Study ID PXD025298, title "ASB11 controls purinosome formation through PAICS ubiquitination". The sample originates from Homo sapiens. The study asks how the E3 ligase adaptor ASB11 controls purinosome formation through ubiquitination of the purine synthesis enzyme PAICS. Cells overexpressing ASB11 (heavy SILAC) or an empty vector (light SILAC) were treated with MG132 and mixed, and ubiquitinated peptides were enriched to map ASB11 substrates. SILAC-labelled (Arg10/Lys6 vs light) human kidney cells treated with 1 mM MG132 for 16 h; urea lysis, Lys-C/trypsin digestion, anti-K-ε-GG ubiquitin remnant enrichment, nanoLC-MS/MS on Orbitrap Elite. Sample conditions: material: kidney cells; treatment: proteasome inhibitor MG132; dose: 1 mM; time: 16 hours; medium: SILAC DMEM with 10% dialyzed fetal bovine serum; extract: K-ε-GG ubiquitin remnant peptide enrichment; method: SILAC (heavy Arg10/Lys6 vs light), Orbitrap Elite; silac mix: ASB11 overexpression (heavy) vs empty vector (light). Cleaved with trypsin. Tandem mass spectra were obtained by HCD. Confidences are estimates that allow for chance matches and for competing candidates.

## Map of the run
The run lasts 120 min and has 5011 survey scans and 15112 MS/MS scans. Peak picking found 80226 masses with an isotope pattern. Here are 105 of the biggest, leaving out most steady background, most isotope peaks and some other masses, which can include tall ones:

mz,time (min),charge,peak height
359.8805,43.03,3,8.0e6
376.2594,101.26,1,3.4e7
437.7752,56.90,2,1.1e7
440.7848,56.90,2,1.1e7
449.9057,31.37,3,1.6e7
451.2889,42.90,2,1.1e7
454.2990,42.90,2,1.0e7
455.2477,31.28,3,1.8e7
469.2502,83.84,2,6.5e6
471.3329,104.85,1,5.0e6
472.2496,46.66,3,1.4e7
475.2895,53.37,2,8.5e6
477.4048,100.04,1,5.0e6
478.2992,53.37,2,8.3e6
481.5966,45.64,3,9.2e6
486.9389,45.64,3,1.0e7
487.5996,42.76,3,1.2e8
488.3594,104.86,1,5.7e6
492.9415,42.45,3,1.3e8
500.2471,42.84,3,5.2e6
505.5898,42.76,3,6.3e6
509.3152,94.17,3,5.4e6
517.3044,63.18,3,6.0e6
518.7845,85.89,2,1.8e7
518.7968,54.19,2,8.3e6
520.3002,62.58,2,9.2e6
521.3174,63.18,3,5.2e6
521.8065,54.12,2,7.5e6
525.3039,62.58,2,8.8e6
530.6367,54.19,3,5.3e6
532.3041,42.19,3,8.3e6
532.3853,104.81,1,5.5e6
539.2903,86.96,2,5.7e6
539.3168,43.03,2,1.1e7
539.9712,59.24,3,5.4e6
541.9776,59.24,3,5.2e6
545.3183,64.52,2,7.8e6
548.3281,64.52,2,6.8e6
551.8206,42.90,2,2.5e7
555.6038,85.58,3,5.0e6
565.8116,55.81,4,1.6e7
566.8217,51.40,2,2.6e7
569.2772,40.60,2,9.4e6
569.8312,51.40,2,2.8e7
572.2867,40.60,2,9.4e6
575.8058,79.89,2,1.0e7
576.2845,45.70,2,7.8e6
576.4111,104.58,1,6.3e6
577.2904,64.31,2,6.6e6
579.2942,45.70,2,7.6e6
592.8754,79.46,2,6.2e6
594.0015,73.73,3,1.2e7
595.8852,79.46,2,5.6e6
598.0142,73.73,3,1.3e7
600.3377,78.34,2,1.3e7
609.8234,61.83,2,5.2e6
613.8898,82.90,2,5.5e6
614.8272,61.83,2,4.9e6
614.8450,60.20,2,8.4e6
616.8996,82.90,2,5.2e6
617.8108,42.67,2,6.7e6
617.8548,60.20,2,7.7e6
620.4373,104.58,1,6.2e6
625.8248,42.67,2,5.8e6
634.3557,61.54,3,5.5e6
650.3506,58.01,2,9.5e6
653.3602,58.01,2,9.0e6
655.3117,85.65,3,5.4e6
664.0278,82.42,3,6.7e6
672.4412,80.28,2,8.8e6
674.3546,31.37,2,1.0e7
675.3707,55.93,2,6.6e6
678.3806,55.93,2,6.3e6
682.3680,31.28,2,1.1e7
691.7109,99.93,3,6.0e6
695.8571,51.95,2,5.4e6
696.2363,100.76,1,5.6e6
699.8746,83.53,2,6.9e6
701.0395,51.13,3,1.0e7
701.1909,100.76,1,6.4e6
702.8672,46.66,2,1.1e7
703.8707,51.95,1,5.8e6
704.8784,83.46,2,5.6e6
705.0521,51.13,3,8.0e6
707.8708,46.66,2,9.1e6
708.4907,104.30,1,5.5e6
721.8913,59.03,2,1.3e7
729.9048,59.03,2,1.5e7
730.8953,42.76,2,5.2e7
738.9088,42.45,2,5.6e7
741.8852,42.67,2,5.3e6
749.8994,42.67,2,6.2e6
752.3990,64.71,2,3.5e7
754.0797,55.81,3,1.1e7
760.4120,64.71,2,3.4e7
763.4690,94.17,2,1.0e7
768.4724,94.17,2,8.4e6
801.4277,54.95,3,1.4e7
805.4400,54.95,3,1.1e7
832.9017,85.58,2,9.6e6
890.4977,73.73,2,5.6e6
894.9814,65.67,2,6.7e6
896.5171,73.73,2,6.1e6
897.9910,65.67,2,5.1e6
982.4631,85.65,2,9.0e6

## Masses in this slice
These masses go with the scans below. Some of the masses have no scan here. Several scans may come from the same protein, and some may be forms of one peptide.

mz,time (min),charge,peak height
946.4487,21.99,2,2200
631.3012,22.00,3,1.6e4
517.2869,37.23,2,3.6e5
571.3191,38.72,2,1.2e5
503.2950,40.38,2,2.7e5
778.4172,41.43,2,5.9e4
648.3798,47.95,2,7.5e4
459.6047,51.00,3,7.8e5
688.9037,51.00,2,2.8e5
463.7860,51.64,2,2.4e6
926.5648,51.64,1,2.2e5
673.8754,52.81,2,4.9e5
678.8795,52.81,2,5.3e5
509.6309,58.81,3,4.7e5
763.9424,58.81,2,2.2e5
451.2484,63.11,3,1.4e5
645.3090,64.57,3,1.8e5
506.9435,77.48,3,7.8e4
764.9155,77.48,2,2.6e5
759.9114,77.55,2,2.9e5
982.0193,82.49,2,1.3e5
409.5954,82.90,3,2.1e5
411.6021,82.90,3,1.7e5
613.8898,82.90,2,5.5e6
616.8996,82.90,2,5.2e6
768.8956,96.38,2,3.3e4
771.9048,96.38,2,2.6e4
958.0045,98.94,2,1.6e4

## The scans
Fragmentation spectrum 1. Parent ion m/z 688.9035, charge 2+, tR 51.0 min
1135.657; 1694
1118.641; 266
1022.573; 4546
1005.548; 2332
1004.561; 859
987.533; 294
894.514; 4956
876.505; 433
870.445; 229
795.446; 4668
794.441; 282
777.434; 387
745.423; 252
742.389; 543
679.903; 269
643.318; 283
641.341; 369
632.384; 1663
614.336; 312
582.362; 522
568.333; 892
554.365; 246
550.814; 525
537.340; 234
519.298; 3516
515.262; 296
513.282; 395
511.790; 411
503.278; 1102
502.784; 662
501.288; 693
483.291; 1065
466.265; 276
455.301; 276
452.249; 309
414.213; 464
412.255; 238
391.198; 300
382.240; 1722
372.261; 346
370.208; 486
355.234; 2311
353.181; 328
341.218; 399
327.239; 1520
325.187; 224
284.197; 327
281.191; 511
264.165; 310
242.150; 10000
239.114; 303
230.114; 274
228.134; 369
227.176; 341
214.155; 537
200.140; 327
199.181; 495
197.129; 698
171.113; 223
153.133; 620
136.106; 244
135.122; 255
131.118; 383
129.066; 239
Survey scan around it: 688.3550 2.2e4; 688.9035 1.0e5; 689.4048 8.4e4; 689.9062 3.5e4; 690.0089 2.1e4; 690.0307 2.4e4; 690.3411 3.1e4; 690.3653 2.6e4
Marked peaks: b3+ 242.150, y7+ 894.514, y6+ 795.446, y8+ 1022.573, y4+ 519.298, y8-NH3+ 1005.548, b4+ 355.234, y3+ 382.240, y9+ 1135.657, y5+ 632.384, a4+ 327.239, y8-NH3++ 503.278, b5+ 483.291, y9++ 568.333, y8-H2O+ 1004.561, y4-H2O+ 501.288, y8-H2O++ 502.784, y1+ 153.133, a3+ 214.155, b6+ 582.362, y2+ 281.191, internal LL-CO 199.181, internal YIH 414.213, y7-H2O+ 876.505, y8++ 511.790, internal LQV 341.218, internal VYIH 513.282, y6-H2O+ 777.434, internal QV 228.134, internal LL 227.176, internal QV-CO 200.140, internal GLL 284.197, y2-NH3+ 264.165, internal HT 239.114, internal QVY 391.198, internal YIHT 515.262, a5+ 455.301, b5-NH3+ 466.265, internal TQ 230.114, precursor-H2O++ 679.903, y1-H2O+ 135.122, b7+ 745.423, a6+ 554.365, y1-NH3+ 136.106, b2+ 129.066, internal GLLQ 412.255, internal GL 171.113
Candidate: AGLLQVYIHTQK[Label:13C(6)] (0.99)
Protein: Ribosomal RNA small subunit methyltransferase NEP1 (EMG1, Q92979)

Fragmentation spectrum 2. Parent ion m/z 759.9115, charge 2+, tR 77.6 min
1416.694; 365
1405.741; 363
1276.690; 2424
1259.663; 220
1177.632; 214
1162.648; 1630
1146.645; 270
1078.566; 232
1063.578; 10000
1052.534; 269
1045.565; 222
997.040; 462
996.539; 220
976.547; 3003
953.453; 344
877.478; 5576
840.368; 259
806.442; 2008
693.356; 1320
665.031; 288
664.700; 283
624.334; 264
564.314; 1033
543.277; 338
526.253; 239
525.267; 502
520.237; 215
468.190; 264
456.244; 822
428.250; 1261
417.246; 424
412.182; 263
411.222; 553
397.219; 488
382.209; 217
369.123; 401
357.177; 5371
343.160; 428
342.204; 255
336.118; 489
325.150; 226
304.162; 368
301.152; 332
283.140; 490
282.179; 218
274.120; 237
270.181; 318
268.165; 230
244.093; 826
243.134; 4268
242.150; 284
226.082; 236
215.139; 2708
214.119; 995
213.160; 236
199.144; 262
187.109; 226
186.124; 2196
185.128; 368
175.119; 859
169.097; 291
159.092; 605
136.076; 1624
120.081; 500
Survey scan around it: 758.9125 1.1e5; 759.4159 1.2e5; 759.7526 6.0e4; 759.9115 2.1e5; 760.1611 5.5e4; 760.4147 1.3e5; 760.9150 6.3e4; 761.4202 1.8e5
Marked peaks: y9+ 1063.578, y7+ 877.478, b3+ 357.177, b2+ 243.134, y8+ 976.547, a2+ 215.139, y11+ 1276.690, internal NV-CO 186.124, y6+ 806.442, y10+ 1162.648, y5+ 693.356, a4+ 428.250, y4+ 564.314, internal NV 214.119, y1+ 175.119, internal EN 244.093, b4+ 456.244, b5-H2O+ 525.267, F immonium 120.081, internal NVS-H2O 283.140, internal ENV 343.160, y3+ 417.246, internal AL 185.128, y2+ 304.162, y12+ 1405.741, b5+ 543.277, internal NVS 301.152, internal VS-H2O 169.097, b6-H2O+ 624.334, b5-NH3+ 526.253, internal EN-H2O 226.082, internal ENV-H2O 325.150, internal VS 187.109, y9-H2O+ 1045.565, y11-NH3+ 1259.663
Candidate: LENVSVALEFLER (0.99)
Protein: Filamin-C (FLNC, Q14315)

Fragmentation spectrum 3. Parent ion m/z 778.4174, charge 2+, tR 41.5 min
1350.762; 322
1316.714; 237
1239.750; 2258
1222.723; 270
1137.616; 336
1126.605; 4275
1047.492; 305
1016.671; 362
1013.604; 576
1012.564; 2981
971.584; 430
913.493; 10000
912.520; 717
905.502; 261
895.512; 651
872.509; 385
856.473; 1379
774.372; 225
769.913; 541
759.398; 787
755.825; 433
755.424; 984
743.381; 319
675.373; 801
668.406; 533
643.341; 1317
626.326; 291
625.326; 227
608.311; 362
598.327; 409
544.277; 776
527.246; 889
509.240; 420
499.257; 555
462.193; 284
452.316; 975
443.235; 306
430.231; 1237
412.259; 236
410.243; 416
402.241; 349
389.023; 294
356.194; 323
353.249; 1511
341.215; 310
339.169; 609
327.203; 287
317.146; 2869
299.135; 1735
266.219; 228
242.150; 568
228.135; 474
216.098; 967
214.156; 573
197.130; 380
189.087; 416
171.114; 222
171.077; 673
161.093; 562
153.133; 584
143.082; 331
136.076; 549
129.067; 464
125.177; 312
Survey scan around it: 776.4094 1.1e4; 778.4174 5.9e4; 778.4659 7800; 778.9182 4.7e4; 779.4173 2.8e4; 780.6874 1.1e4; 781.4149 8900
Marked peaks: y9+ 913.493, y11+ 1126.605, y10+ 1012.564, b3+ 317.146, b3-H2O+ 299.135, y3+ 353.249, y8+ 856.473, b6+ 643.341, b4+ 430.231, y7+ 755.424, y4+ 452.316, internal SQ 216.098, b5-NH3+ 527.246, y13-H2O++ 675.373, b5+ 544.277, b2-H2O+ 171.077, y1+ 153.133, internal QL-CO 214.156, internal QL 242.150, a2+ 161.093, precursor-NH3++ 769.913, internal LN 228.135, b2+ 189.087, a4+ 402.241, internal QLN 356.194, internal LNV 327.203, y2+ 266.219, b6-H2O+ 625.326
Candidate: TSQLNVGTSTDVSLK[Label:13C(6)] (0.99)
Protein: Filamin-C (FLNC, Q14315)

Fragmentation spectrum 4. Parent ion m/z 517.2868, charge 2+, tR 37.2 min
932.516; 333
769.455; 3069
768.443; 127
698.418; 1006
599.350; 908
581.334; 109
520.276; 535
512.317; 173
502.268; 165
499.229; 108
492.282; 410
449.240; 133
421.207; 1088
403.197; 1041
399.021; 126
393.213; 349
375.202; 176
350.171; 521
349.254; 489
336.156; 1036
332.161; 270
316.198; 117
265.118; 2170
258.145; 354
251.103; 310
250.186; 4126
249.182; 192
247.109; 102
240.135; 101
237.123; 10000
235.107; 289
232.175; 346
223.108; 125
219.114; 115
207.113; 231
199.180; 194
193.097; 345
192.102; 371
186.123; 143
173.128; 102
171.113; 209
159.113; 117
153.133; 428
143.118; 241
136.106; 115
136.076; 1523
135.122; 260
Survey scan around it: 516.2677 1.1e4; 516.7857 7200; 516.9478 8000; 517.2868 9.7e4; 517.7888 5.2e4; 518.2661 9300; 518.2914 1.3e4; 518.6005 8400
Marked peaks: a2+ 237.123, y2+ 250.186, y7+ 769.455, b2+ 265.118, Y immonium 136.076, internal YAVS 421.207, b3+ 336.156, y6+ 698.418, y5+ 599.350, internal VSY 350.171, y3+ 349.254, y1+ 153.133, internal AVS 258.145, y2-H2O+ 232.175, y8+ 932.516, internal SY 251.103, internal YA 235.107, internal VSY-H2O 332.161, y1-H2O+ 135.122, internal AV-CO 143.118, internal YA-CO 207.113, internal AV 171.113, y4+ 512.317, internal VSYV 449.240, internal SY-CO 223.108, y1-NH3+ 136.106, y5-H2O+ 581.334, b2-H2O+ 247.109, internal AVS-H2O 240.135
Candidate: TYAVSYVPK[Label:13C(6)] (0.99)
Protein: Filamin-C (FLNC, Q14315)

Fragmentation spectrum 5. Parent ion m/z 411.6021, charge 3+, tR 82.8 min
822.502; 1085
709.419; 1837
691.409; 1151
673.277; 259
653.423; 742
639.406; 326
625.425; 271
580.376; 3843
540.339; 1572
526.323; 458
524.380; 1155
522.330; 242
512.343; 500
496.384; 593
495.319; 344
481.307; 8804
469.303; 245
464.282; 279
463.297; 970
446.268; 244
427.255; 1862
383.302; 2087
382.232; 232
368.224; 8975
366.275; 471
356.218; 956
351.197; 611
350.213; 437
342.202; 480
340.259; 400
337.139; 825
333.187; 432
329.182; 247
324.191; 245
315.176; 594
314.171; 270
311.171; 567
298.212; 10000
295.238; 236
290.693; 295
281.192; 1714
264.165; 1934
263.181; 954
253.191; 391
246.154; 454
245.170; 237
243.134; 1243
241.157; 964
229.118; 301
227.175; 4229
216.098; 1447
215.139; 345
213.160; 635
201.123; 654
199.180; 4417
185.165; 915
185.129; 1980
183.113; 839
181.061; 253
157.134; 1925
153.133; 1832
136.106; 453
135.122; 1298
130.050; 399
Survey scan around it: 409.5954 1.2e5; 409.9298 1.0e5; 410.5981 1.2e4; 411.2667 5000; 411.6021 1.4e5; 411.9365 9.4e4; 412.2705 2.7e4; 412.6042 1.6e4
Marked peaks: b3+ 298.212, y3+ 368.224, y4+ 481.307, a2+ 199.180, b2+ 227.175, y5+ 580.376, internal IA 185.129, y2-NH3+ 264.165, internal IA-CO 157.134, internal ALLE 427.255, y6+ 709.419, y1+ 153.133, y2+ 281.192, internal SQ 216.098, y1-H2O+ 135.122, internal LE 243.134, b5+ 524.380, y6-H2O+ 691.409, y7+ 822.502, y4-H2O+ 463.297, y4++ 241.157, internal LLE 356.218, y2-H2O+ 263.181, internal VL-CO 185.165, internal LS-H2O 183.113, b6+ 653.423, internal LS 201.123, internal VL 213.160, y3-NH3+ 351.197, a5+ 496.384, internal LSQ-H2O 311.171, internal LEV 342.202, y1-NH3+ 136.106, y3-H2O+ 350.213, internal LE-CO 215.139, internal EV 229.118, y5++ 290.693, y4-NH3+ 464.282, a6+ 625.425, internal LSQ 329.182, internal LEV-H2O 324.191
Candidate: LIALLEVLSQK[Label:13C(6)] (0.99)
Protein: Filamin-C (FLNC, Q14315) (or a close relative)

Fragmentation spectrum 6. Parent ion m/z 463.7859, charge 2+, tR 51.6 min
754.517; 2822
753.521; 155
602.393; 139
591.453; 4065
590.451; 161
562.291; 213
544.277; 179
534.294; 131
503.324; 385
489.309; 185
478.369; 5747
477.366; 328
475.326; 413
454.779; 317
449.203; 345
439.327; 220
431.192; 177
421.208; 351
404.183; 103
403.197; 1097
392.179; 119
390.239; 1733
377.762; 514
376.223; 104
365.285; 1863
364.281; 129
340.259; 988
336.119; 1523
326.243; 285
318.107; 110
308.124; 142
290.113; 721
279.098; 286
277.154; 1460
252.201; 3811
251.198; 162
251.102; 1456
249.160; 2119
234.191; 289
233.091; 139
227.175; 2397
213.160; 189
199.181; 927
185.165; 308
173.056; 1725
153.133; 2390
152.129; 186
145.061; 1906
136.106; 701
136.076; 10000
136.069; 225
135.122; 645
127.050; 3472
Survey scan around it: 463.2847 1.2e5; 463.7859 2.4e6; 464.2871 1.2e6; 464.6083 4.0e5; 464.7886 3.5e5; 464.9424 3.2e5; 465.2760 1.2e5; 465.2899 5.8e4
Marked peaks: Y immonium 136.076, y4+ 478.369, y5+ 591.453, y2+ 252.201, y6+ 754.517, internal IL 227.175, y1+ 153.133, internal YI-CO 249.160, a2+ 145.061, y3+ 365.285, internal YIL 390.239, b2+ 173.056, b3+ 336.119, internal YI 277.154, internal DY-CO 251.102, internal ILI 340.259, internal IL-CO 199.181, y1-NH3+ 136.106, y1-H2O+ 135.122, y6++ 377.762, internal YILI 503.324, a4+ 421.208, b4+ 449.203, precursor-H2O++ 454.779, internal IV-CO 185.165, y2-H2O+ 234.191, internal DY 279.098, internal LIV 326.243, internal ILIV 439.327, b5+ 562.291, internal IV 213.160, b5-H2O+ 544.277, b4-H2O+ 431.192, a3+ 308.124, a5+ 534.294, internal DYI 392.179, b3-H2O+ 318.107
Candidate: GDYILIVK[Label:13C(6)] (0.99)
Protein: Filamin-C (FLNC, Q14315)

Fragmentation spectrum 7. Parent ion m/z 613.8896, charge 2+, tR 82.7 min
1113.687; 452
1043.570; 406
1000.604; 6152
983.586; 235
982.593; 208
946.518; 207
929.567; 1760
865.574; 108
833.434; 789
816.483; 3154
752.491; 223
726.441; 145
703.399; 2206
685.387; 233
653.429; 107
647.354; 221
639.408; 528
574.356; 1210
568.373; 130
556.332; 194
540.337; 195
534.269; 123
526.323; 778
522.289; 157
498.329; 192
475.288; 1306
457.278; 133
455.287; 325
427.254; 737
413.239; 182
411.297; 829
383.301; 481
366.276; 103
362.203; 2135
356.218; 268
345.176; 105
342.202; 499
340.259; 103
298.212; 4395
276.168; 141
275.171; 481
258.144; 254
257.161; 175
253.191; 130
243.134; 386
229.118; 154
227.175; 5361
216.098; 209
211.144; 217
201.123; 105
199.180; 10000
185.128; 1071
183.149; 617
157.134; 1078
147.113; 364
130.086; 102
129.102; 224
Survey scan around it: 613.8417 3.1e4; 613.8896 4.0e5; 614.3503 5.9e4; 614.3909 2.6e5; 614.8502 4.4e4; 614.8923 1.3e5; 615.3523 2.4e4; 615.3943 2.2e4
Compared with scan 5, this peptide measures about 6.02 Da lighter. Shared peaks include scan 5's b2+, b3+ and b6+. Moved by the same mass: scan 5's y1+ to 147.113, y2+ to 275.171, y3+ to 362.203, y4+ to 475.288, y5+ to 574.356.
Marked peaks: a2+ 199.180, y9+ 1000.604, b2+ 227.175, b3+ 298.212, y7+ 816.483, y6+ 703.399, y3+ 362.203, y8+ 929.567, y4+ 475.288, y5+ 574.356, internal IA-CO 157.134, internal IA 185.128, b4+ 411.297, internal ALLE 427.254, internal LEV 342.202, y2+ 275.171, a4+ 383.301, y10+ 1113.687, internal LE 243.134, y1+ 147.113, internal LLEV 455.287, internal LLE 356.218, y2-NH3+ 258.144, y9-NH3+ 983.586, y6-H2O+ 685.387, y1-H2O+ 129.102, b7+ 752.491, internal SQ 216.098, y9-H2O+ 982.593, y2-H2O+ 257.161, internal EV 229.118, y4-H2O+ 457.278, b8+ 865.574, b6+ 653.429, internal LS 201.123, y3-NH3+ 345.176, y1-NH3+ 130.086
Candidate: LIALLEVLSQK (0.99)
Protein: Filamin-C (FLNC, Q14315) (or a close relative)

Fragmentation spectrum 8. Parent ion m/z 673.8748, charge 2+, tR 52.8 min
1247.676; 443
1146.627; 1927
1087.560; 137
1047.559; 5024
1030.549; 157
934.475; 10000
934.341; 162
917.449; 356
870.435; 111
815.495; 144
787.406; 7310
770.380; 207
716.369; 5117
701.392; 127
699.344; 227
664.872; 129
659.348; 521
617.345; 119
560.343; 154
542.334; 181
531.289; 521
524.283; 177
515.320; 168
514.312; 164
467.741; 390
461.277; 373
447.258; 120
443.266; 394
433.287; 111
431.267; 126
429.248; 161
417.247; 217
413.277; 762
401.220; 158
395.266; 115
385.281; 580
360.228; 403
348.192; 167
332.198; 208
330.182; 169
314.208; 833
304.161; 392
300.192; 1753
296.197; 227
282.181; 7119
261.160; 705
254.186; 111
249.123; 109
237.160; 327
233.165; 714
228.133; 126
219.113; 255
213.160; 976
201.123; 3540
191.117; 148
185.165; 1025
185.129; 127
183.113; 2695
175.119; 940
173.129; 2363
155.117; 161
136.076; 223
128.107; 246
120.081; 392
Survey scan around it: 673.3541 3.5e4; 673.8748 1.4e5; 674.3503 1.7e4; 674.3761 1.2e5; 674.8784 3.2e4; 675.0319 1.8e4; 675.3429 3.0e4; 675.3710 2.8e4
Marked peaks: y8+ 934.475, y7+ 787.406, b3-H2O+ 282.181, y6+ 716.369, y9+ 1047.559, b2+ 201.123, b2-H2O+ 183.113, a2+ 173.129, y10+ 1146.627, b3+ 300.192, internal VL-CO 185.165, internal VL 213.160, y1+ 175.119, internal TVL 314.208, b4+ 413.277, internal LF-CO 233.165, internal LF 261.160, a4+ 385.281, y5+ 659.348, y4+ 531.289, y11+ 1247.676, internal VLF 360.228, F immonium 120.081, y2+ 304.161, y8++ 467.741, internal TVLF 461.277, y8-NH3+ 917.449, internal FA 219.113, internal TVL-H2O 296.197, y6-NH3+ 699.344, y3+ 417.247, internal LFA 332.198, y7-NH3+ 770.380, b5-H2O+ 542.334, y9++ 524.283, b5+ 560.343, internal FA-CO 191.117, precursor-H2O++ 664.872, internal NI 228.133, internal VLFA 431.267, b4-H2O+ 395.266
Candidate: VTVLFAGQNIER (0.99)
Protein: Filamin-C (FLNC, Q14315)

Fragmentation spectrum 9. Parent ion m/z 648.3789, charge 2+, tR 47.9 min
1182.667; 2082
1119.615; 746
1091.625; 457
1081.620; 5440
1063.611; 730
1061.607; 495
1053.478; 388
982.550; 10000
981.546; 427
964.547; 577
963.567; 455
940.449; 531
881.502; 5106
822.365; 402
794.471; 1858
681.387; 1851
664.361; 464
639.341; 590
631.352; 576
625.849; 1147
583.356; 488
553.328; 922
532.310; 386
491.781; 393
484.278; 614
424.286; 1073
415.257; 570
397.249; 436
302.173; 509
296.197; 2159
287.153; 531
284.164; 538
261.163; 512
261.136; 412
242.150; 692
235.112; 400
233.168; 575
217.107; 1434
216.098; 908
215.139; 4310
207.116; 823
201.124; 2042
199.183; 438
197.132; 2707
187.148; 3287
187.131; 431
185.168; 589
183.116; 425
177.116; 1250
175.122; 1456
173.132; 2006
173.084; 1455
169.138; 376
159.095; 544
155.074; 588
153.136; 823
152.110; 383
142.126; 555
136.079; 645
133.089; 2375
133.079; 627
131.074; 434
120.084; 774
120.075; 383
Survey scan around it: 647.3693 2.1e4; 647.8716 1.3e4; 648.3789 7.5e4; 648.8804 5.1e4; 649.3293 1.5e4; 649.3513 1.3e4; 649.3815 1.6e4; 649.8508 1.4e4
Marked peaks: y9+ 982.550, y10+ 1081.620, y8+ 881.502, b2+ 215.139, b3-H2O+ 296.197, y11+ 1182.667, internal TV 201.124, internal TV-CO 173.132, y7+ 794.471, y6+ 681.387, y4+ 424.286, y5+ 553.328, y10-H2O+ 1063.611, internal LQ 242.150, b5-H2O+ 484.278, y9-H2O+ 964.547, b4+ 415.257, internal TVT-H2O 284.164, internal TVT 302.173, y6-NH3+ 664.361, b4-H2O+ 397.249, internal TV-H2O 183.116, y9++ 491.781, y10-H2O++ 532.310
Candidate: LTVTSLQETGLK[Label:13C(6)] (0.99)
Protein: Filamin-C (FLNC, Q14315)

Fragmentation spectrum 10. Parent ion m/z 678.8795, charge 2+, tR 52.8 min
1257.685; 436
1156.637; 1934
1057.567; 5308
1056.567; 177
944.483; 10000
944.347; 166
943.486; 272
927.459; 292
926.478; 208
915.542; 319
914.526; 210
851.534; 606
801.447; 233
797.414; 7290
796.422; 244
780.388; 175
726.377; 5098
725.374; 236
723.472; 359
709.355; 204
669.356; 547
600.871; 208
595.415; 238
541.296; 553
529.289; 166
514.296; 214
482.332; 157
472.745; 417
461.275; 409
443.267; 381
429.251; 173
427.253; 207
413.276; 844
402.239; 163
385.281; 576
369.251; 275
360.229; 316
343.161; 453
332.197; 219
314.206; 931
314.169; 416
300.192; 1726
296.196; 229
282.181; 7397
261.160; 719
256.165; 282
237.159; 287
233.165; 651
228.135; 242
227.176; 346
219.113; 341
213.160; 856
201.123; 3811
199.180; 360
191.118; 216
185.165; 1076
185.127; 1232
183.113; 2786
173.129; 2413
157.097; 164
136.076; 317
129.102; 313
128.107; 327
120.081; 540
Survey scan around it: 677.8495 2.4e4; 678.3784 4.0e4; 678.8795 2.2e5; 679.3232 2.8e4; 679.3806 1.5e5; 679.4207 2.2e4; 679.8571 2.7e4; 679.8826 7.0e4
Compared with scan 8, the neutral mass is about 10.01 Da heavier. Shared peaks include that scan's b2+, b3+ and b4+. Moved by the same mass: that scan's y1+ to 185.127, y2+ to 314.169, y3+ to 427.253, y4+ to 541.296, y5+ to 669.356.
Marked peaks: y8+ 944.483, b3-H2O+ 282.181, y7+ 797.414, y9+ 1057.567, y6+ 726.377, b2+ 201.123, b2-H2O+ 183.113, a2+ 173.129, y10+ 1156.637, b3+ 300.192, y1+ 185.127, internal VL-CO 185.165, internal TVL 314.206, internal VL 213.160, b4+ 413.276, internal LF 261.160, internal LF-CO 233.165, a4+ 385.281, y4+ 541.296, y5+ 669.356, F immonium 120.081, y11+ 1257.685, y8++ 472.745, y2+ 314.169, internal TVLF 461.275, internal FA 219.113, internal VLF 360.229, y8-NH3+ 927.459, internal NI 228.135, internal TVL-H2O 296.196, internal LFA 332.197, internal FA-CO 191.118, y8-H2O+ 926.478, y3+ 427.253, y6-NH3+ 709.355, y7-NH3+ 780.388, y9++ 529.289
Candidate: VTVLFAGQNIER[Label:13C(6)15N(4)] (0.99)
Protein: Filamin-C (FLNC, Q14315)

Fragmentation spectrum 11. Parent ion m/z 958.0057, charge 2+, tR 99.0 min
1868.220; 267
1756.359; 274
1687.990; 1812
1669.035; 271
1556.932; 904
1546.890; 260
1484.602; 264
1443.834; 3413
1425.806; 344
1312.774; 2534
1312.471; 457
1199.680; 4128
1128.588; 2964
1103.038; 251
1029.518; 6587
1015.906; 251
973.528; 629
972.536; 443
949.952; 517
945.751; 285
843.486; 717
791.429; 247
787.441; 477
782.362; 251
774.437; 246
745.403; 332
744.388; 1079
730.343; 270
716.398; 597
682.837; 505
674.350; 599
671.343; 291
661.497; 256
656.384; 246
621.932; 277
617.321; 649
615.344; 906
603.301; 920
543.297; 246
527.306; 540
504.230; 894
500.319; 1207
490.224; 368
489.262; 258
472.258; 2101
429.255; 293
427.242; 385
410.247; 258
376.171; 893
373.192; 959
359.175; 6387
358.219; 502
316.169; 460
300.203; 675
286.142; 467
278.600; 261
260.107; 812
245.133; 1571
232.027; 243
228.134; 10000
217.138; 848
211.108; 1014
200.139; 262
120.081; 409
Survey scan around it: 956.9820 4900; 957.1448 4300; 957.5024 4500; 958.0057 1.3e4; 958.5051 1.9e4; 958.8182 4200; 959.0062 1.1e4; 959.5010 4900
Marked peaks: b2+ 228.134, y9+ 1029.518, b3+ 359.175, y10+ 1128.588, b4+ 472.258, internal MI 245.133, y4+ 500.319, y6+ 744.388, b2-NH3+ 211.108, internal QMI 373.192, b5+ 603.301, y5+ 615.344, internal QMIM 504.230, internal MIM 376.171, internal MI-CO 217.138, internal QM 260.107, y2+ 300.203, internal IML 358.219, internal VGE 286.142, internal MLA 316.169, F immonium 120.081, y6+ M+1 745.403, internal IMLA 429.255, a2+ 200.139, internal MIML 489.262
Candidate: VQMIMLAVGEVEDSIFK[Label:13C(6)] (0.99)
Protein: 5'-3' exoribonuclease 2 (XRN2, Q9H0D6)

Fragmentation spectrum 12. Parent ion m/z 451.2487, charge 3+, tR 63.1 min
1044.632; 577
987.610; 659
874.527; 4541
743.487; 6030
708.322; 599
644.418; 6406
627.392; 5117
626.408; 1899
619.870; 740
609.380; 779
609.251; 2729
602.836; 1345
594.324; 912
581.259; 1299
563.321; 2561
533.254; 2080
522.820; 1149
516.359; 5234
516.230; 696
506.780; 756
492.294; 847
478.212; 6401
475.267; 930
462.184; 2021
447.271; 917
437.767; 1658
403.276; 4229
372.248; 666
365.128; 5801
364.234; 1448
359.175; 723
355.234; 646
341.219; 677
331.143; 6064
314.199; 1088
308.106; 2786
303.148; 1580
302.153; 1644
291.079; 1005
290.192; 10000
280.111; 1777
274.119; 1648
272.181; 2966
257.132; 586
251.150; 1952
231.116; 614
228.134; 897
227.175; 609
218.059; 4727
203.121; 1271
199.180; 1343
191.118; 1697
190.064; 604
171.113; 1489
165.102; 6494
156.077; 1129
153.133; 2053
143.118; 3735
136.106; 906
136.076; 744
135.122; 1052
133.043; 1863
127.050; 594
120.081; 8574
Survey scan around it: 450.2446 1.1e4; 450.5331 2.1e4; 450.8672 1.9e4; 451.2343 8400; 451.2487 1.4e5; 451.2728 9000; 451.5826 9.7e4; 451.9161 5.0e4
Marked peaks: y2+ 290.192, F immonium 120.081, y5+ 644.418, b4+ 478.212, internal C[Carbamidomethyl]GL 331.143, y6+ 743.487, b3+ 365.128, y4+ 516.359, y5-NH3+ 627.392, internal C[Carbamidomethyl]G 218.059, y7+ 874.527, y3+ 403.276, internal GL-CO 143.118, y2-H2O+ 272.181, b2+ 308.106, b5+ 609.251, y1+ 153.133, internal C[Carbamidomethyl]GLM 462.184, internal LH 251.150, C(cam) immonium 133.043, a2+ 280.111, y7++ 437.767, internal GLM 302.153, internal GL 171.113, internal LLH 364.234, y10++ 602.836, internal LL-CO 199.180, a5+ 581.259, internal MV-CO 203.121, y9++ 522.820, y5-NH3++ 314.199, y1-H2O+ 135.122, y10-NH3++ 594.324, y1-NH3+ 136.106, internal VQ 228.134, internal QLLH 492.294, internal MVQ 359.175, internal VQL 341.219, y6++ 372.248, y8+ 987.610, internal QLL 355.234, internal MV 231.116, internal LL 227.175, internal C[Carbamidomethyl]G-CO 190.064, b6+ 708.322, y9+ 1044.632
Candidate: FC[Carbamidomethyl]GLMVQLLHK[Label:13C(6)] (0.99)
Protein: Ribosomal RNA small subunit methyltransferase NEP1 (EMG1, Q92979)

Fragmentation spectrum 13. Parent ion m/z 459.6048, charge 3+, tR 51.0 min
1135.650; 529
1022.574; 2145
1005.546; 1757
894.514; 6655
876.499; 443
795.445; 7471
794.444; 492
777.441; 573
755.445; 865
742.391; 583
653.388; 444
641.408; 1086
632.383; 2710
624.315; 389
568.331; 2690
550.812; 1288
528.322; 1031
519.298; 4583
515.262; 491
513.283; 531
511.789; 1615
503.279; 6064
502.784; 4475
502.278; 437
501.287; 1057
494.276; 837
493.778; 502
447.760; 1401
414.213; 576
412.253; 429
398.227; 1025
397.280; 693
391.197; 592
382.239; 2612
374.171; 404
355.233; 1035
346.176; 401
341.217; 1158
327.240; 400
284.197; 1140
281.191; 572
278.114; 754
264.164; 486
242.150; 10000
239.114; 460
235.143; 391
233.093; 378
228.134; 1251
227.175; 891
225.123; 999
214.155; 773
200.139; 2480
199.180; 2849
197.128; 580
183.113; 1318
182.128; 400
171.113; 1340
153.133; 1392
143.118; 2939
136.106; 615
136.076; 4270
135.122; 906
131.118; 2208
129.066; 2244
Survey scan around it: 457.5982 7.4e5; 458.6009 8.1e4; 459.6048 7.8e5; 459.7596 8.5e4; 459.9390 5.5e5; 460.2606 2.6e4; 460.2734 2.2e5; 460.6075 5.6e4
The same neutral mass as scan 1, at another charge and at about the same time. The peaks in common include that scan's y4+, y5+, y6+, y7+, y8+, y8++, y9+ and y9++.
Marked peaks: b3+ 242.150, y6+ 795.445, y7+ 894.514, y8-NH3++ 503.279, y4+ 519.298, y8-H2O++ 502.784, Y immonium 136.076, internal GL-CO 143.118, internal LL-CO 199.180, y5+ 632.383, y9++ 568.331, y3+ 382.239, internal QV-CO 200.139, b2+ 129.066, y8+ 1022.574, y8-NH3+ 1005.546, y8++ 511.789, y7++ 447.760, y1+ 153.133, internal GL 171.113, internal QV 228.134, internal LQV 341.217, internal GLL 284.197, y4-H2O+ 501.287, b4+ 355.233, y6++ 398.227, y1-H2O+ 135.122, internal LL 227.175, a3+ 214.155, y1-NH3+ 136.106, internal QVY 391.197, internal YIH 414.213, y6-H2O+ 777.441, y2+ 281.191, internal VYIH 513.283, y9+ 1135.650, internal YIHT 515.262, y2-NH3+ 264.164, internal HT 239.114, y11++ 653.388, y7-H2O+ 876.499, internal GLLQ 412.253, a4+ 327.240
Candidate: AGLLQVYIHTQK[Label:13C(6)] (0.99)
Protein: Ribosomal RNA small subunit methyltransferase NEP1 (EMG1, Q92979)

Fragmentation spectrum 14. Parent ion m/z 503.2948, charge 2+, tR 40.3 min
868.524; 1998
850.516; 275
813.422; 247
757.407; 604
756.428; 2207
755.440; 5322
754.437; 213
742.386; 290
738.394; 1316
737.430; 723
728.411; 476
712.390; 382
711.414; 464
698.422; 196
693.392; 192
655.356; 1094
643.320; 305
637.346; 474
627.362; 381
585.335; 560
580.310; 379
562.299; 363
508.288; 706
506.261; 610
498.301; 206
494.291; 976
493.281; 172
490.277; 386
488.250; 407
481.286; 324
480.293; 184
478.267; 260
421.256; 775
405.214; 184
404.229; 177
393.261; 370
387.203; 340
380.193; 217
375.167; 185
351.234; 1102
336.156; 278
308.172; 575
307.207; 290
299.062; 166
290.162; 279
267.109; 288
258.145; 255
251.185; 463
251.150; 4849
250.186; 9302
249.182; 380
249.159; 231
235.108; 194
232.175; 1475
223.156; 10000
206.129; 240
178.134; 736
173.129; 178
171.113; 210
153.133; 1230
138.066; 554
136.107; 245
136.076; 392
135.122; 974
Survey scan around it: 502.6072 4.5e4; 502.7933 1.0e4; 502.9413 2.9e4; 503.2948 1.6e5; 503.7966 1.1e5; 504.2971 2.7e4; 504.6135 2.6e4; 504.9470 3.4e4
Marked peaks: a2+ 223.156, y2+ 250.186, y7+ 755.440, b2+ 251.150, y8+ 868.524, y2-H2O+ 232.175, b7-H2O+ 738.394, y1+ 153.133, y3+ 351.234, b6+ 655.356, precursor-H2O++ 494.291, y1-H2O+ 135.122, b4+ 421.256, y7-H2O+ 737.430, b5+ 508.288, b3+ 308.172, y5+ 585.335, b6-H2O+ 637.346, y2+ M+1 251.185, b5-H2O+ 490.277, a6+ 627.362, a4+ 393.261, b3-H2O+ 290.162, internal SFT 336.156, y8-H2O+ 850.516, internal GIS 258.145, y1-NH3+ 136.107, internal IG 171.113, y4+ 498.301, y6+ 698.422, internal SF 235.108, y4-H2O+ 480.293, internal GISF 405.214
Candidate: HIGISFTPK[Label:13C(6)] (0.99)
Protein: Filamin-C (FLNC, Q14315)

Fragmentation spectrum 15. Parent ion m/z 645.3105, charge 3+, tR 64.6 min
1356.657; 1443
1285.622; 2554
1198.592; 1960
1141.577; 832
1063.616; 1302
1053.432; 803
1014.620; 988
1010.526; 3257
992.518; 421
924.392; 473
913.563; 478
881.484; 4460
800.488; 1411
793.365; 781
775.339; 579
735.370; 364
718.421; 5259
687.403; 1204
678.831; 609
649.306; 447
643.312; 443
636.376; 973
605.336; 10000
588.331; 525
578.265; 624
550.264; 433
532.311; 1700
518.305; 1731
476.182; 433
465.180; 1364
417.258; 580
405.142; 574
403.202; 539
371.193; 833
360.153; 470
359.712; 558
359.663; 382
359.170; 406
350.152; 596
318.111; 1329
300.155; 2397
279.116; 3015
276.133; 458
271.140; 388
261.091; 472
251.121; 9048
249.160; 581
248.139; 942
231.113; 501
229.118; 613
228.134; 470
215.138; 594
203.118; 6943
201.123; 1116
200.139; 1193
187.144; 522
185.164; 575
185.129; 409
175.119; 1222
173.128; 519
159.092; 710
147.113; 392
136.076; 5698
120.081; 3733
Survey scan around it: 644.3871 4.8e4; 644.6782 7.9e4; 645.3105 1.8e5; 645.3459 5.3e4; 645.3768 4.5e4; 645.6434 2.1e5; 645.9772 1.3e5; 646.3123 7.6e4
Marked peaks: y4+ 605.336, a2+ 251.121, Y immonium 136.076, y5+ 718.421, y6+ 881.484, F immonium 120.081, y7+ 1010.526, b2+ 279.116, y10+ 1285.622, internal ADI 300.155, y9+ 1198.592, y3+ 518.305, y11+ 1356.657, b4+ 465.180, internal MAD 318.111, y1+ 175.119, internal LS 201.123, internal ADIA 371.193, y8+ 1141.577, b10+ 1053.432, b8+ 793.365, b5+ 578.265, internal DI 229.118, y11++ 678.831, b3+ 350.152, y2+ 417.258, b8-H2O+ 775.339, internal SGME 405.142, y5++ 359.712, internal LS-CO 173.128, b9+ 924.392, internal ME 261.091, b6+ 649.306, y10++ 643.312, a5+ 550.264, y7-H2O+ 992.518, internal IA 185.129, y12++ 735.370
Candidate: FMADIASGMEYLSTK[GG]R (0.99)
Protein: Tyrosine-protein kinase receptor UFO (AXL, P30530)

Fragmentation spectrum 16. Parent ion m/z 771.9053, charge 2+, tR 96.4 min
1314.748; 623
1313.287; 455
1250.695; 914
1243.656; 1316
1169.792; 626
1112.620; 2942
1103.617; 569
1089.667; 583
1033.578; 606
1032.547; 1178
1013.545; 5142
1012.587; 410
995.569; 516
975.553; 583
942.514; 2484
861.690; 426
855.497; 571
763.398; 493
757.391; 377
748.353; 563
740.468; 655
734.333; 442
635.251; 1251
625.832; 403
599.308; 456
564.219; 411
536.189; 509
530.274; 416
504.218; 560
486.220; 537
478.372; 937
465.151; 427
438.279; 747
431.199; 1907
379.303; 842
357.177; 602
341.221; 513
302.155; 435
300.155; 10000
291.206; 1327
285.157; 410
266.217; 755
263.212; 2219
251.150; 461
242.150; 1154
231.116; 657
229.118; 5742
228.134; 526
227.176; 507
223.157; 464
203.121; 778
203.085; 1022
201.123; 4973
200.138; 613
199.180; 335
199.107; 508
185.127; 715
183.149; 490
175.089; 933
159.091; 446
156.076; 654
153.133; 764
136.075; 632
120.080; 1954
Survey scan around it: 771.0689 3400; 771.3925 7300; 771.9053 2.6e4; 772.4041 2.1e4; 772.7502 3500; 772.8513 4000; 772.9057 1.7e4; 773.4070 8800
Marked peaks: b3+ 300.155, b2+ 229.118, y9+ 1013.545, a2+ 201.123, y10+ 1112.620, y8+ 942.514, b4+ 431.199, y11+ 1243.656, internal AM 203.085, y4+ 478.372, internal AM-CO 175.089, y3+ 379.303, internal MV-CO 203.121, y1+ 153.133, y2+ 266.217, internal LA 185.127, internal MV 231.116, y6+ 740.468, y7+ 855.497, internal LL 227.176, precursor-NH3++ 763.398, internal AMV 302.155, internal SDMM 465.151, b5+ 530.274, internal LL-CO 199.180
Candidate: DLAMVASDMMVLLK[Label:13C(6)] (0.99)
Protein: Retinoid-inducible serine carboxypeptidase (SCPEP1, Q9HB40)

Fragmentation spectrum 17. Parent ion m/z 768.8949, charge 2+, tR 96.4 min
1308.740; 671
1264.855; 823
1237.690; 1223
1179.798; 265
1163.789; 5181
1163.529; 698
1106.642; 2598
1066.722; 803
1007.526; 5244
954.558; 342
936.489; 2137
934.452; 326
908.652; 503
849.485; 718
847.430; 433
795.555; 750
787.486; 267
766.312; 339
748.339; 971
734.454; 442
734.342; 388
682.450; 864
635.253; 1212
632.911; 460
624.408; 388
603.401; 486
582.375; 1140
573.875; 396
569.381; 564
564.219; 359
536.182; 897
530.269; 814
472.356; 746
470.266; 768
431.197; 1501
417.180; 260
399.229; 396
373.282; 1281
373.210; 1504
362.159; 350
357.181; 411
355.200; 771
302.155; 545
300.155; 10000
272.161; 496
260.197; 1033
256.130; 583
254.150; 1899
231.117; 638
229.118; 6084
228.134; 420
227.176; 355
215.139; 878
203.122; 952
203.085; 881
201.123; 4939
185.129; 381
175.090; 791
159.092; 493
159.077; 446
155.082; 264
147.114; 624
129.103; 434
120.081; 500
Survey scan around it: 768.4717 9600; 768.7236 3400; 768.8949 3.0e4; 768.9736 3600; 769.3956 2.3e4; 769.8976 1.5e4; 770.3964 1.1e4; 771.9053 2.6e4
Compared with scan 16, this peptide measures about 6.02 Da lighter. Shared peaks include scan 16's b2+, b3+, b4+ and b5+. Shifted by that mass: scan 16's y1+ to 147.114, y2+ to 260.197, y3+ to 373.282, y4+ to 472.356, y8+ to 936.489.
Marked peaks: b3+ 300.155, b2+ 229.118, y9+ 1007.526, a2+ 201.123, y8+ 936.489, b4+ 431.197, y3+ 373.282, y2+ 260.197, internal MV-CO 203.122, internal AM 203.085, b5+ 530.269, internal AM-CO 175.090, y4+ 472.356, internal MV 231.117, y1+ 147.114, internal AMV 302.155, a3+ 272.161, y5+ 603.401, internal AS 159.077, y1-H2O+ 129.103, internal LA 185.129, internal LL 227.176, internal MMV 362.159
Candidate: DLAMVASDMMVLLK (0.99)
Protein: Retinoid-inducible serine carboxypeptidase (SCPEP1, Q9HB40)

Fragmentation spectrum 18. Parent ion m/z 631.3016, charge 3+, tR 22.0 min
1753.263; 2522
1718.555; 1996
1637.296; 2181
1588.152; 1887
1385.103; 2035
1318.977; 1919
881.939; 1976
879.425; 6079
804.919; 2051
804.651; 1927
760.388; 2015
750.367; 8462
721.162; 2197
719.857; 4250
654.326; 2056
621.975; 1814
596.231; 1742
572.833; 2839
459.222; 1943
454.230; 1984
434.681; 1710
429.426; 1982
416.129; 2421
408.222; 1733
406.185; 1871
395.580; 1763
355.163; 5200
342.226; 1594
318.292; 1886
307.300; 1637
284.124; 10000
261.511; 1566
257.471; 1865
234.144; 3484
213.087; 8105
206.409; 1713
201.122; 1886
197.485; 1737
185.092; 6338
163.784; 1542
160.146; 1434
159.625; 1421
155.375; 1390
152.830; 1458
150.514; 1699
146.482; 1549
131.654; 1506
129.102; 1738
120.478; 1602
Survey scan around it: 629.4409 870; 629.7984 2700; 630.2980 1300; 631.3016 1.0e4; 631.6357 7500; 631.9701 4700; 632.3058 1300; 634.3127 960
Marked peaks: b3+ 284.124, y8+ 750.367, b2+ 213.087, a2+ 185.092, y9+ 879.425, b4+ 355.163, y13++ 719.857, y2+ 234.144, y15++ 804.919, y14-H2O++ 760.388, b5+ 454.230, internal ESK[GG] 459.222, internal VT 201.122, y1-H2O+ 129.102
Candidate: DPAAVTESK[GG]EGTEASASK (0.90)
Protein: Signal peptide peptidase (HM13, Q8TCT9)

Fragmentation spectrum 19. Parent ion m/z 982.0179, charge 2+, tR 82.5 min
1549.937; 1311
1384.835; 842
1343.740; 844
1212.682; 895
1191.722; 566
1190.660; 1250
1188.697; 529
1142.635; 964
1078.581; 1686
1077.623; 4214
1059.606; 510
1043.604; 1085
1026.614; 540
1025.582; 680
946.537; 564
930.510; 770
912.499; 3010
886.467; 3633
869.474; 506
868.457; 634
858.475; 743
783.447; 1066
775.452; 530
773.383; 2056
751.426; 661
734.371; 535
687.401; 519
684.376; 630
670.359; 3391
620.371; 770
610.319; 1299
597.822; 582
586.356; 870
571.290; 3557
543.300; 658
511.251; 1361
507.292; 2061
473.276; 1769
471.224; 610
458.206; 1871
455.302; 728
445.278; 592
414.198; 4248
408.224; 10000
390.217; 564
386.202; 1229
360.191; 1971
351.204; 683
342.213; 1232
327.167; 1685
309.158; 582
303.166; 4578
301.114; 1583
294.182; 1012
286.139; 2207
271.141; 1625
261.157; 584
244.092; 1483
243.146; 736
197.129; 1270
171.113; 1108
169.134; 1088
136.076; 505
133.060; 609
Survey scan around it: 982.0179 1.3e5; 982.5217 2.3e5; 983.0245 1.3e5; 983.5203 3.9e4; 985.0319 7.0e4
Marked peaks: y2+ 408.224, b4+ 414.198, b8+ 886.467, internal PTQML 571.290, internal PTQMLV 670.359, b3+ 286.139, y3+ 507.292, b7+ 773.383, internal PVY 360.191, internal PTQM 458.206, internal PVYL 473.276, internal PTQ 327.167, internal GDQ 301.114, b5+ 511.251, b6+ 610.319, y9+ 1190.660, a4+ 386.202, b2+ 171.113, y4+ 620.371, a8+ 858.475, internal LVK[GG] 455.302, b8-H2O+ 868.457, internal PTQ-H2O 309.158, y2-H2O+ 390.217, b8-H2O+ M+1 869.474, Y immonium 136.076
Candidate: LGDQPVYLPTQMLVK[GG]F (0.99)
Protein: Tyrosine-protein kinase receptor UFO (AXL, P30530)

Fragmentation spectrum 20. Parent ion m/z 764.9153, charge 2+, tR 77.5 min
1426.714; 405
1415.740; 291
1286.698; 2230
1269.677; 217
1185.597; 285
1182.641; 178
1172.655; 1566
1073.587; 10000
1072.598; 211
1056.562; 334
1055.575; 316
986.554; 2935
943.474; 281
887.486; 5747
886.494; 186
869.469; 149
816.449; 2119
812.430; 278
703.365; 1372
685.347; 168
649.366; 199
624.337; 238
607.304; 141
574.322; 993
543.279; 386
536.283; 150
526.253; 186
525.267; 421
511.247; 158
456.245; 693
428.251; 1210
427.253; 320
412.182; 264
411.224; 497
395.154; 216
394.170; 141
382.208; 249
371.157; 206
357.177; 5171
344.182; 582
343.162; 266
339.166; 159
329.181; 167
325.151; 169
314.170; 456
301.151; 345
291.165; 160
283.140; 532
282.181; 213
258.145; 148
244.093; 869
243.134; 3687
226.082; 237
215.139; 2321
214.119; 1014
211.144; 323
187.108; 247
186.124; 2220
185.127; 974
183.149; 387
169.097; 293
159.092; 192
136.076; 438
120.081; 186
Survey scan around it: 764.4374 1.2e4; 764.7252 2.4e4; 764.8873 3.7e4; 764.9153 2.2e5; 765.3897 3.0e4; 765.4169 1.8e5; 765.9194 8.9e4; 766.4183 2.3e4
Compared with scan 2, the neutral mass is about 10.01 Da heavier. Recurring here: scan 2's b2+, b3+, b4+ and b5+. Moved by the same mass: that scan's y1+ to 185.127, y2+ to 314.170, y3+ to 427.253, y4+ to 574.322, y5+ to 703.365.
Marked peaks: y9+ 1073.587, y7+ 887.486, b3+ 357.177, b2+ 243.134, y8+ 986.554, a2+ 215.139, y11+ 1286.698, internal NV-CO 186.124, y6+ 816.449, y10+ 1172.655, y5+ 703.365, a4+ 428.251, internal NV 214.119, y4+ 574.322, y1+ 185.127, internal EN 244.093, b4+ 456.245, internal NVS-H2O 283.140, y2+ 314.170, b5-H2O+ 525.267, b5+ 543.279, internal NVS 301.151, y9-NH3+ 1056.562, y3+ 427.253, y9-H2O+ 1055.575, internal VS-H2O 169.097, y12+ 1415.740, internal ENV 343.162, internal VS 187.108, b6-H2O+ 624.337, internal EN-H2O 226.082, y11-NH3+ 1269.677, F immonium 120.081, b5-NH3+ 526.253, internal ENV-H2O 325.151, a3+ 329.181, b3-H2O+ 339.166, y7-H2O+ 869.469, internal SVA 258.145
Candidate: LENVSVALEFLER[Label:13C(6)15N(4)] (0.99)
Protein: Filamin-C (FLNC, Q14315)

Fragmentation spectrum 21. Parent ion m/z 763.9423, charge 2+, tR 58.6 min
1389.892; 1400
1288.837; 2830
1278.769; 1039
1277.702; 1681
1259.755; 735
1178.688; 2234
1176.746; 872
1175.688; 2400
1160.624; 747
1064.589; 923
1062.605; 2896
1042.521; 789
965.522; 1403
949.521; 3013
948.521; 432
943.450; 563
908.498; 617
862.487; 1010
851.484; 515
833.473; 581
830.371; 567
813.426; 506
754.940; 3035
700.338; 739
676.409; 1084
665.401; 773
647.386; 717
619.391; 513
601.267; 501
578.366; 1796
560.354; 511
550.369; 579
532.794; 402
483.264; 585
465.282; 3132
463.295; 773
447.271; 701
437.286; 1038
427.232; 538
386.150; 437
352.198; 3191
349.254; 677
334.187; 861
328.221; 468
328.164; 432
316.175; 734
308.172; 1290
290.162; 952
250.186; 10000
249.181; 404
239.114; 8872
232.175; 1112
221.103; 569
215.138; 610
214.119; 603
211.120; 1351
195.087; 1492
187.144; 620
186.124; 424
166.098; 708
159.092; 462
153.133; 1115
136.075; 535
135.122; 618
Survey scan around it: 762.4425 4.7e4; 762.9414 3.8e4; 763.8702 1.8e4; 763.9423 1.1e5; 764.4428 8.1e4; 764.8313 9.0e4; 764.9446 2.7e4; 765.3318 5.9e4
Marked peaks: y2+ 250.186, b2+ 239.114, b3+ 352.198, b4+ 465.282, precursor-H2O++ 754.940, y9+ 949.521, y10+ 1062.605, y11+ 1175.688, b5+ 578.366, b12+ 1277.702, b9+ 965.522, a2+ 211.120, y1+ 153.133, y2-H2O+ 232.175, y7+ 676.409, a4+ 437.286, y8+ 862.487, b10+ 1064.589, b3-H2O+ 334.187, y4+ 463.295, b6+ 665.401, b11-H2O+ 1160.624, b6-H2O+ 647.386, b4-H2O+ 447.271, y3+ 349.254, internal TI-CO 187.144, y1-H2O+ 135.122, b8+ 908.498, internal TI 215.138, internal VN 214.119, b9++ 483.264, b7-H2O+ 833.473, a5+ 550.369, b2-H2O+ 221.103, b7+ 851.484, y6+ 619.391, b5-H2O+ 560.354, internal TII 328.221, W immonium 159.092, internal GGVN 328.164, internal VN-CO 186.124, b10++ 532.794
Candidate: HTIIISWGGVNVPK[Label:13C(6)] (0.99)
Protein: Filamin-C (FLNC, Q14315)

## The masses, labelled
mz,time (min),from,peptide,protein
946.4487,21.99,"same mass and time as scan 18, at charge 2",DPAAVTESK[GG]EGTEASASK,HM13
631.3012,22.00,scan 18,DPAAVTESK[GG]EGTEASASK,HM13
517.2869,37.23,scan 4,TYAVSYVPK[Label:13C(6)],FLNC
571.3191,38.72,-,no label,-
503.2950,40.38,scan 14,HIGISFTPK[Label:13C(6)],FLNC
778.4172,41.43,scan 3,TSQLNVGTSTDVSLK[Label:13C(6)],FLNC
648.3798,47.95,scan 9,LTVTSLQETGLK[Label:13C(6)],FLNC
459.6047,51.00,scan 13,AGLLQVYIHTQK[Label:13C(6)],EMG1
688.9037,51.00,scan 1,AGLLQVYIHTQK[Label:13C(6)],EMG1
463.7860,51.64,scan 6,GDYILIVK[Label:13C(6)],FLNC
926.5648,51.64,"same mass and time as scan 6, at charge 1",GDYILIVK[Label:13C(6)],FLNC
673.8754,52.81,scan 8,VTVLFAGQNIER,FLNC
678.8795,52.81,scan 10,VTVLFAGQNIER[Label:13C(6)15N(4)],FLNC
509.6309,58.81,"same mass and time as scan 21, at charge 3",HTIIISWGGVNVPK[Label:13C(6)],FLNC
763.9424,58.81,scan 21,HTIIISWGGVNVPK[Label:13C(6)],FLNC
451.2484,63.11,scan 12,FC[Carbamidomethyl]GLMVQLLHK[Label:13C(6)],EMG1
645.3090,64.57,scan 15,FMADIASGMEYLSTK[GG]R,AXL
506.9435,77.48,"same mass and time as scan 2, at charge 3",LENVSVALEFLER,FLNC
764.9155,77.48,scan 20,LENVSVALEFLER[Label:13C(6)15N(4)],FLNC
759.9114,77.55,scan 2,LENVSVALEFLER,FLNC
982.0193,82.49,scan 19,LGDQPVYLPTQMLVK[GG]F,AXL
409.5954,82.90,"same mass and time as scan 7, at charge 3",LIALLEVLSQK,FLNC (or a close relative)
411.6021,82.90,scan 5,LIALLEVLSQK[Label:13C(6)],FLNC (or a close relative)
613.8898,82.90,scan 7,LIALLEVLSQK,FLNC (or a close relative)
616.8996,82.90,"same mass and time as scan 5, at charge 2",LIALLEVLSQK[Label:13C(6)],FLNC (or a close relative)
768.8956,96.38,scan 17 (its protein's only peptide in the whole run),DLAMVASDMMVLLK,SCPEP1 (rests on one peptide)
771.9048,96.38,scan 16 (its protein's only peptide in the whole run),DLAMVASDMMVLLK[Label:13C(6)],SCPEP1 (rests on one peptide)
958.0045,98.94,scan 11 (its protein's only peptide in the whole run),VQMIMLAVGEVEDSIFK[Label:13C(6)],XRN2 (rests on one peptide)

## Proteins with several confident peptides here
- Scans 1, 12 and 13: 2 peptides of Ribosomal RNA small subunit methyltransferase NEP1 (EMG1, Q92979). These scans cover residues 103-114 and 133-143 of its 244 residues.
- Scans 2, 3, 4, 5, 6, 7, 8, 9, 10, 14, 20 and 21: 9 peptides of Filamin-C (FLNC, Q14315). These scans cover residues 70-80, 97-109, 335-343, 350-361, 738-751, 1954-1968, 2000-2008, 2411-2422 and 2702-2709 of its 2725 residues. 1 of the peptides could also come from a close relative.
- Scans 15 and 19: 2 peptides of Tyrosine-protein kinase receptor UFO (AXL, P30530). These scans cover residues 637-667 of its 894 residues.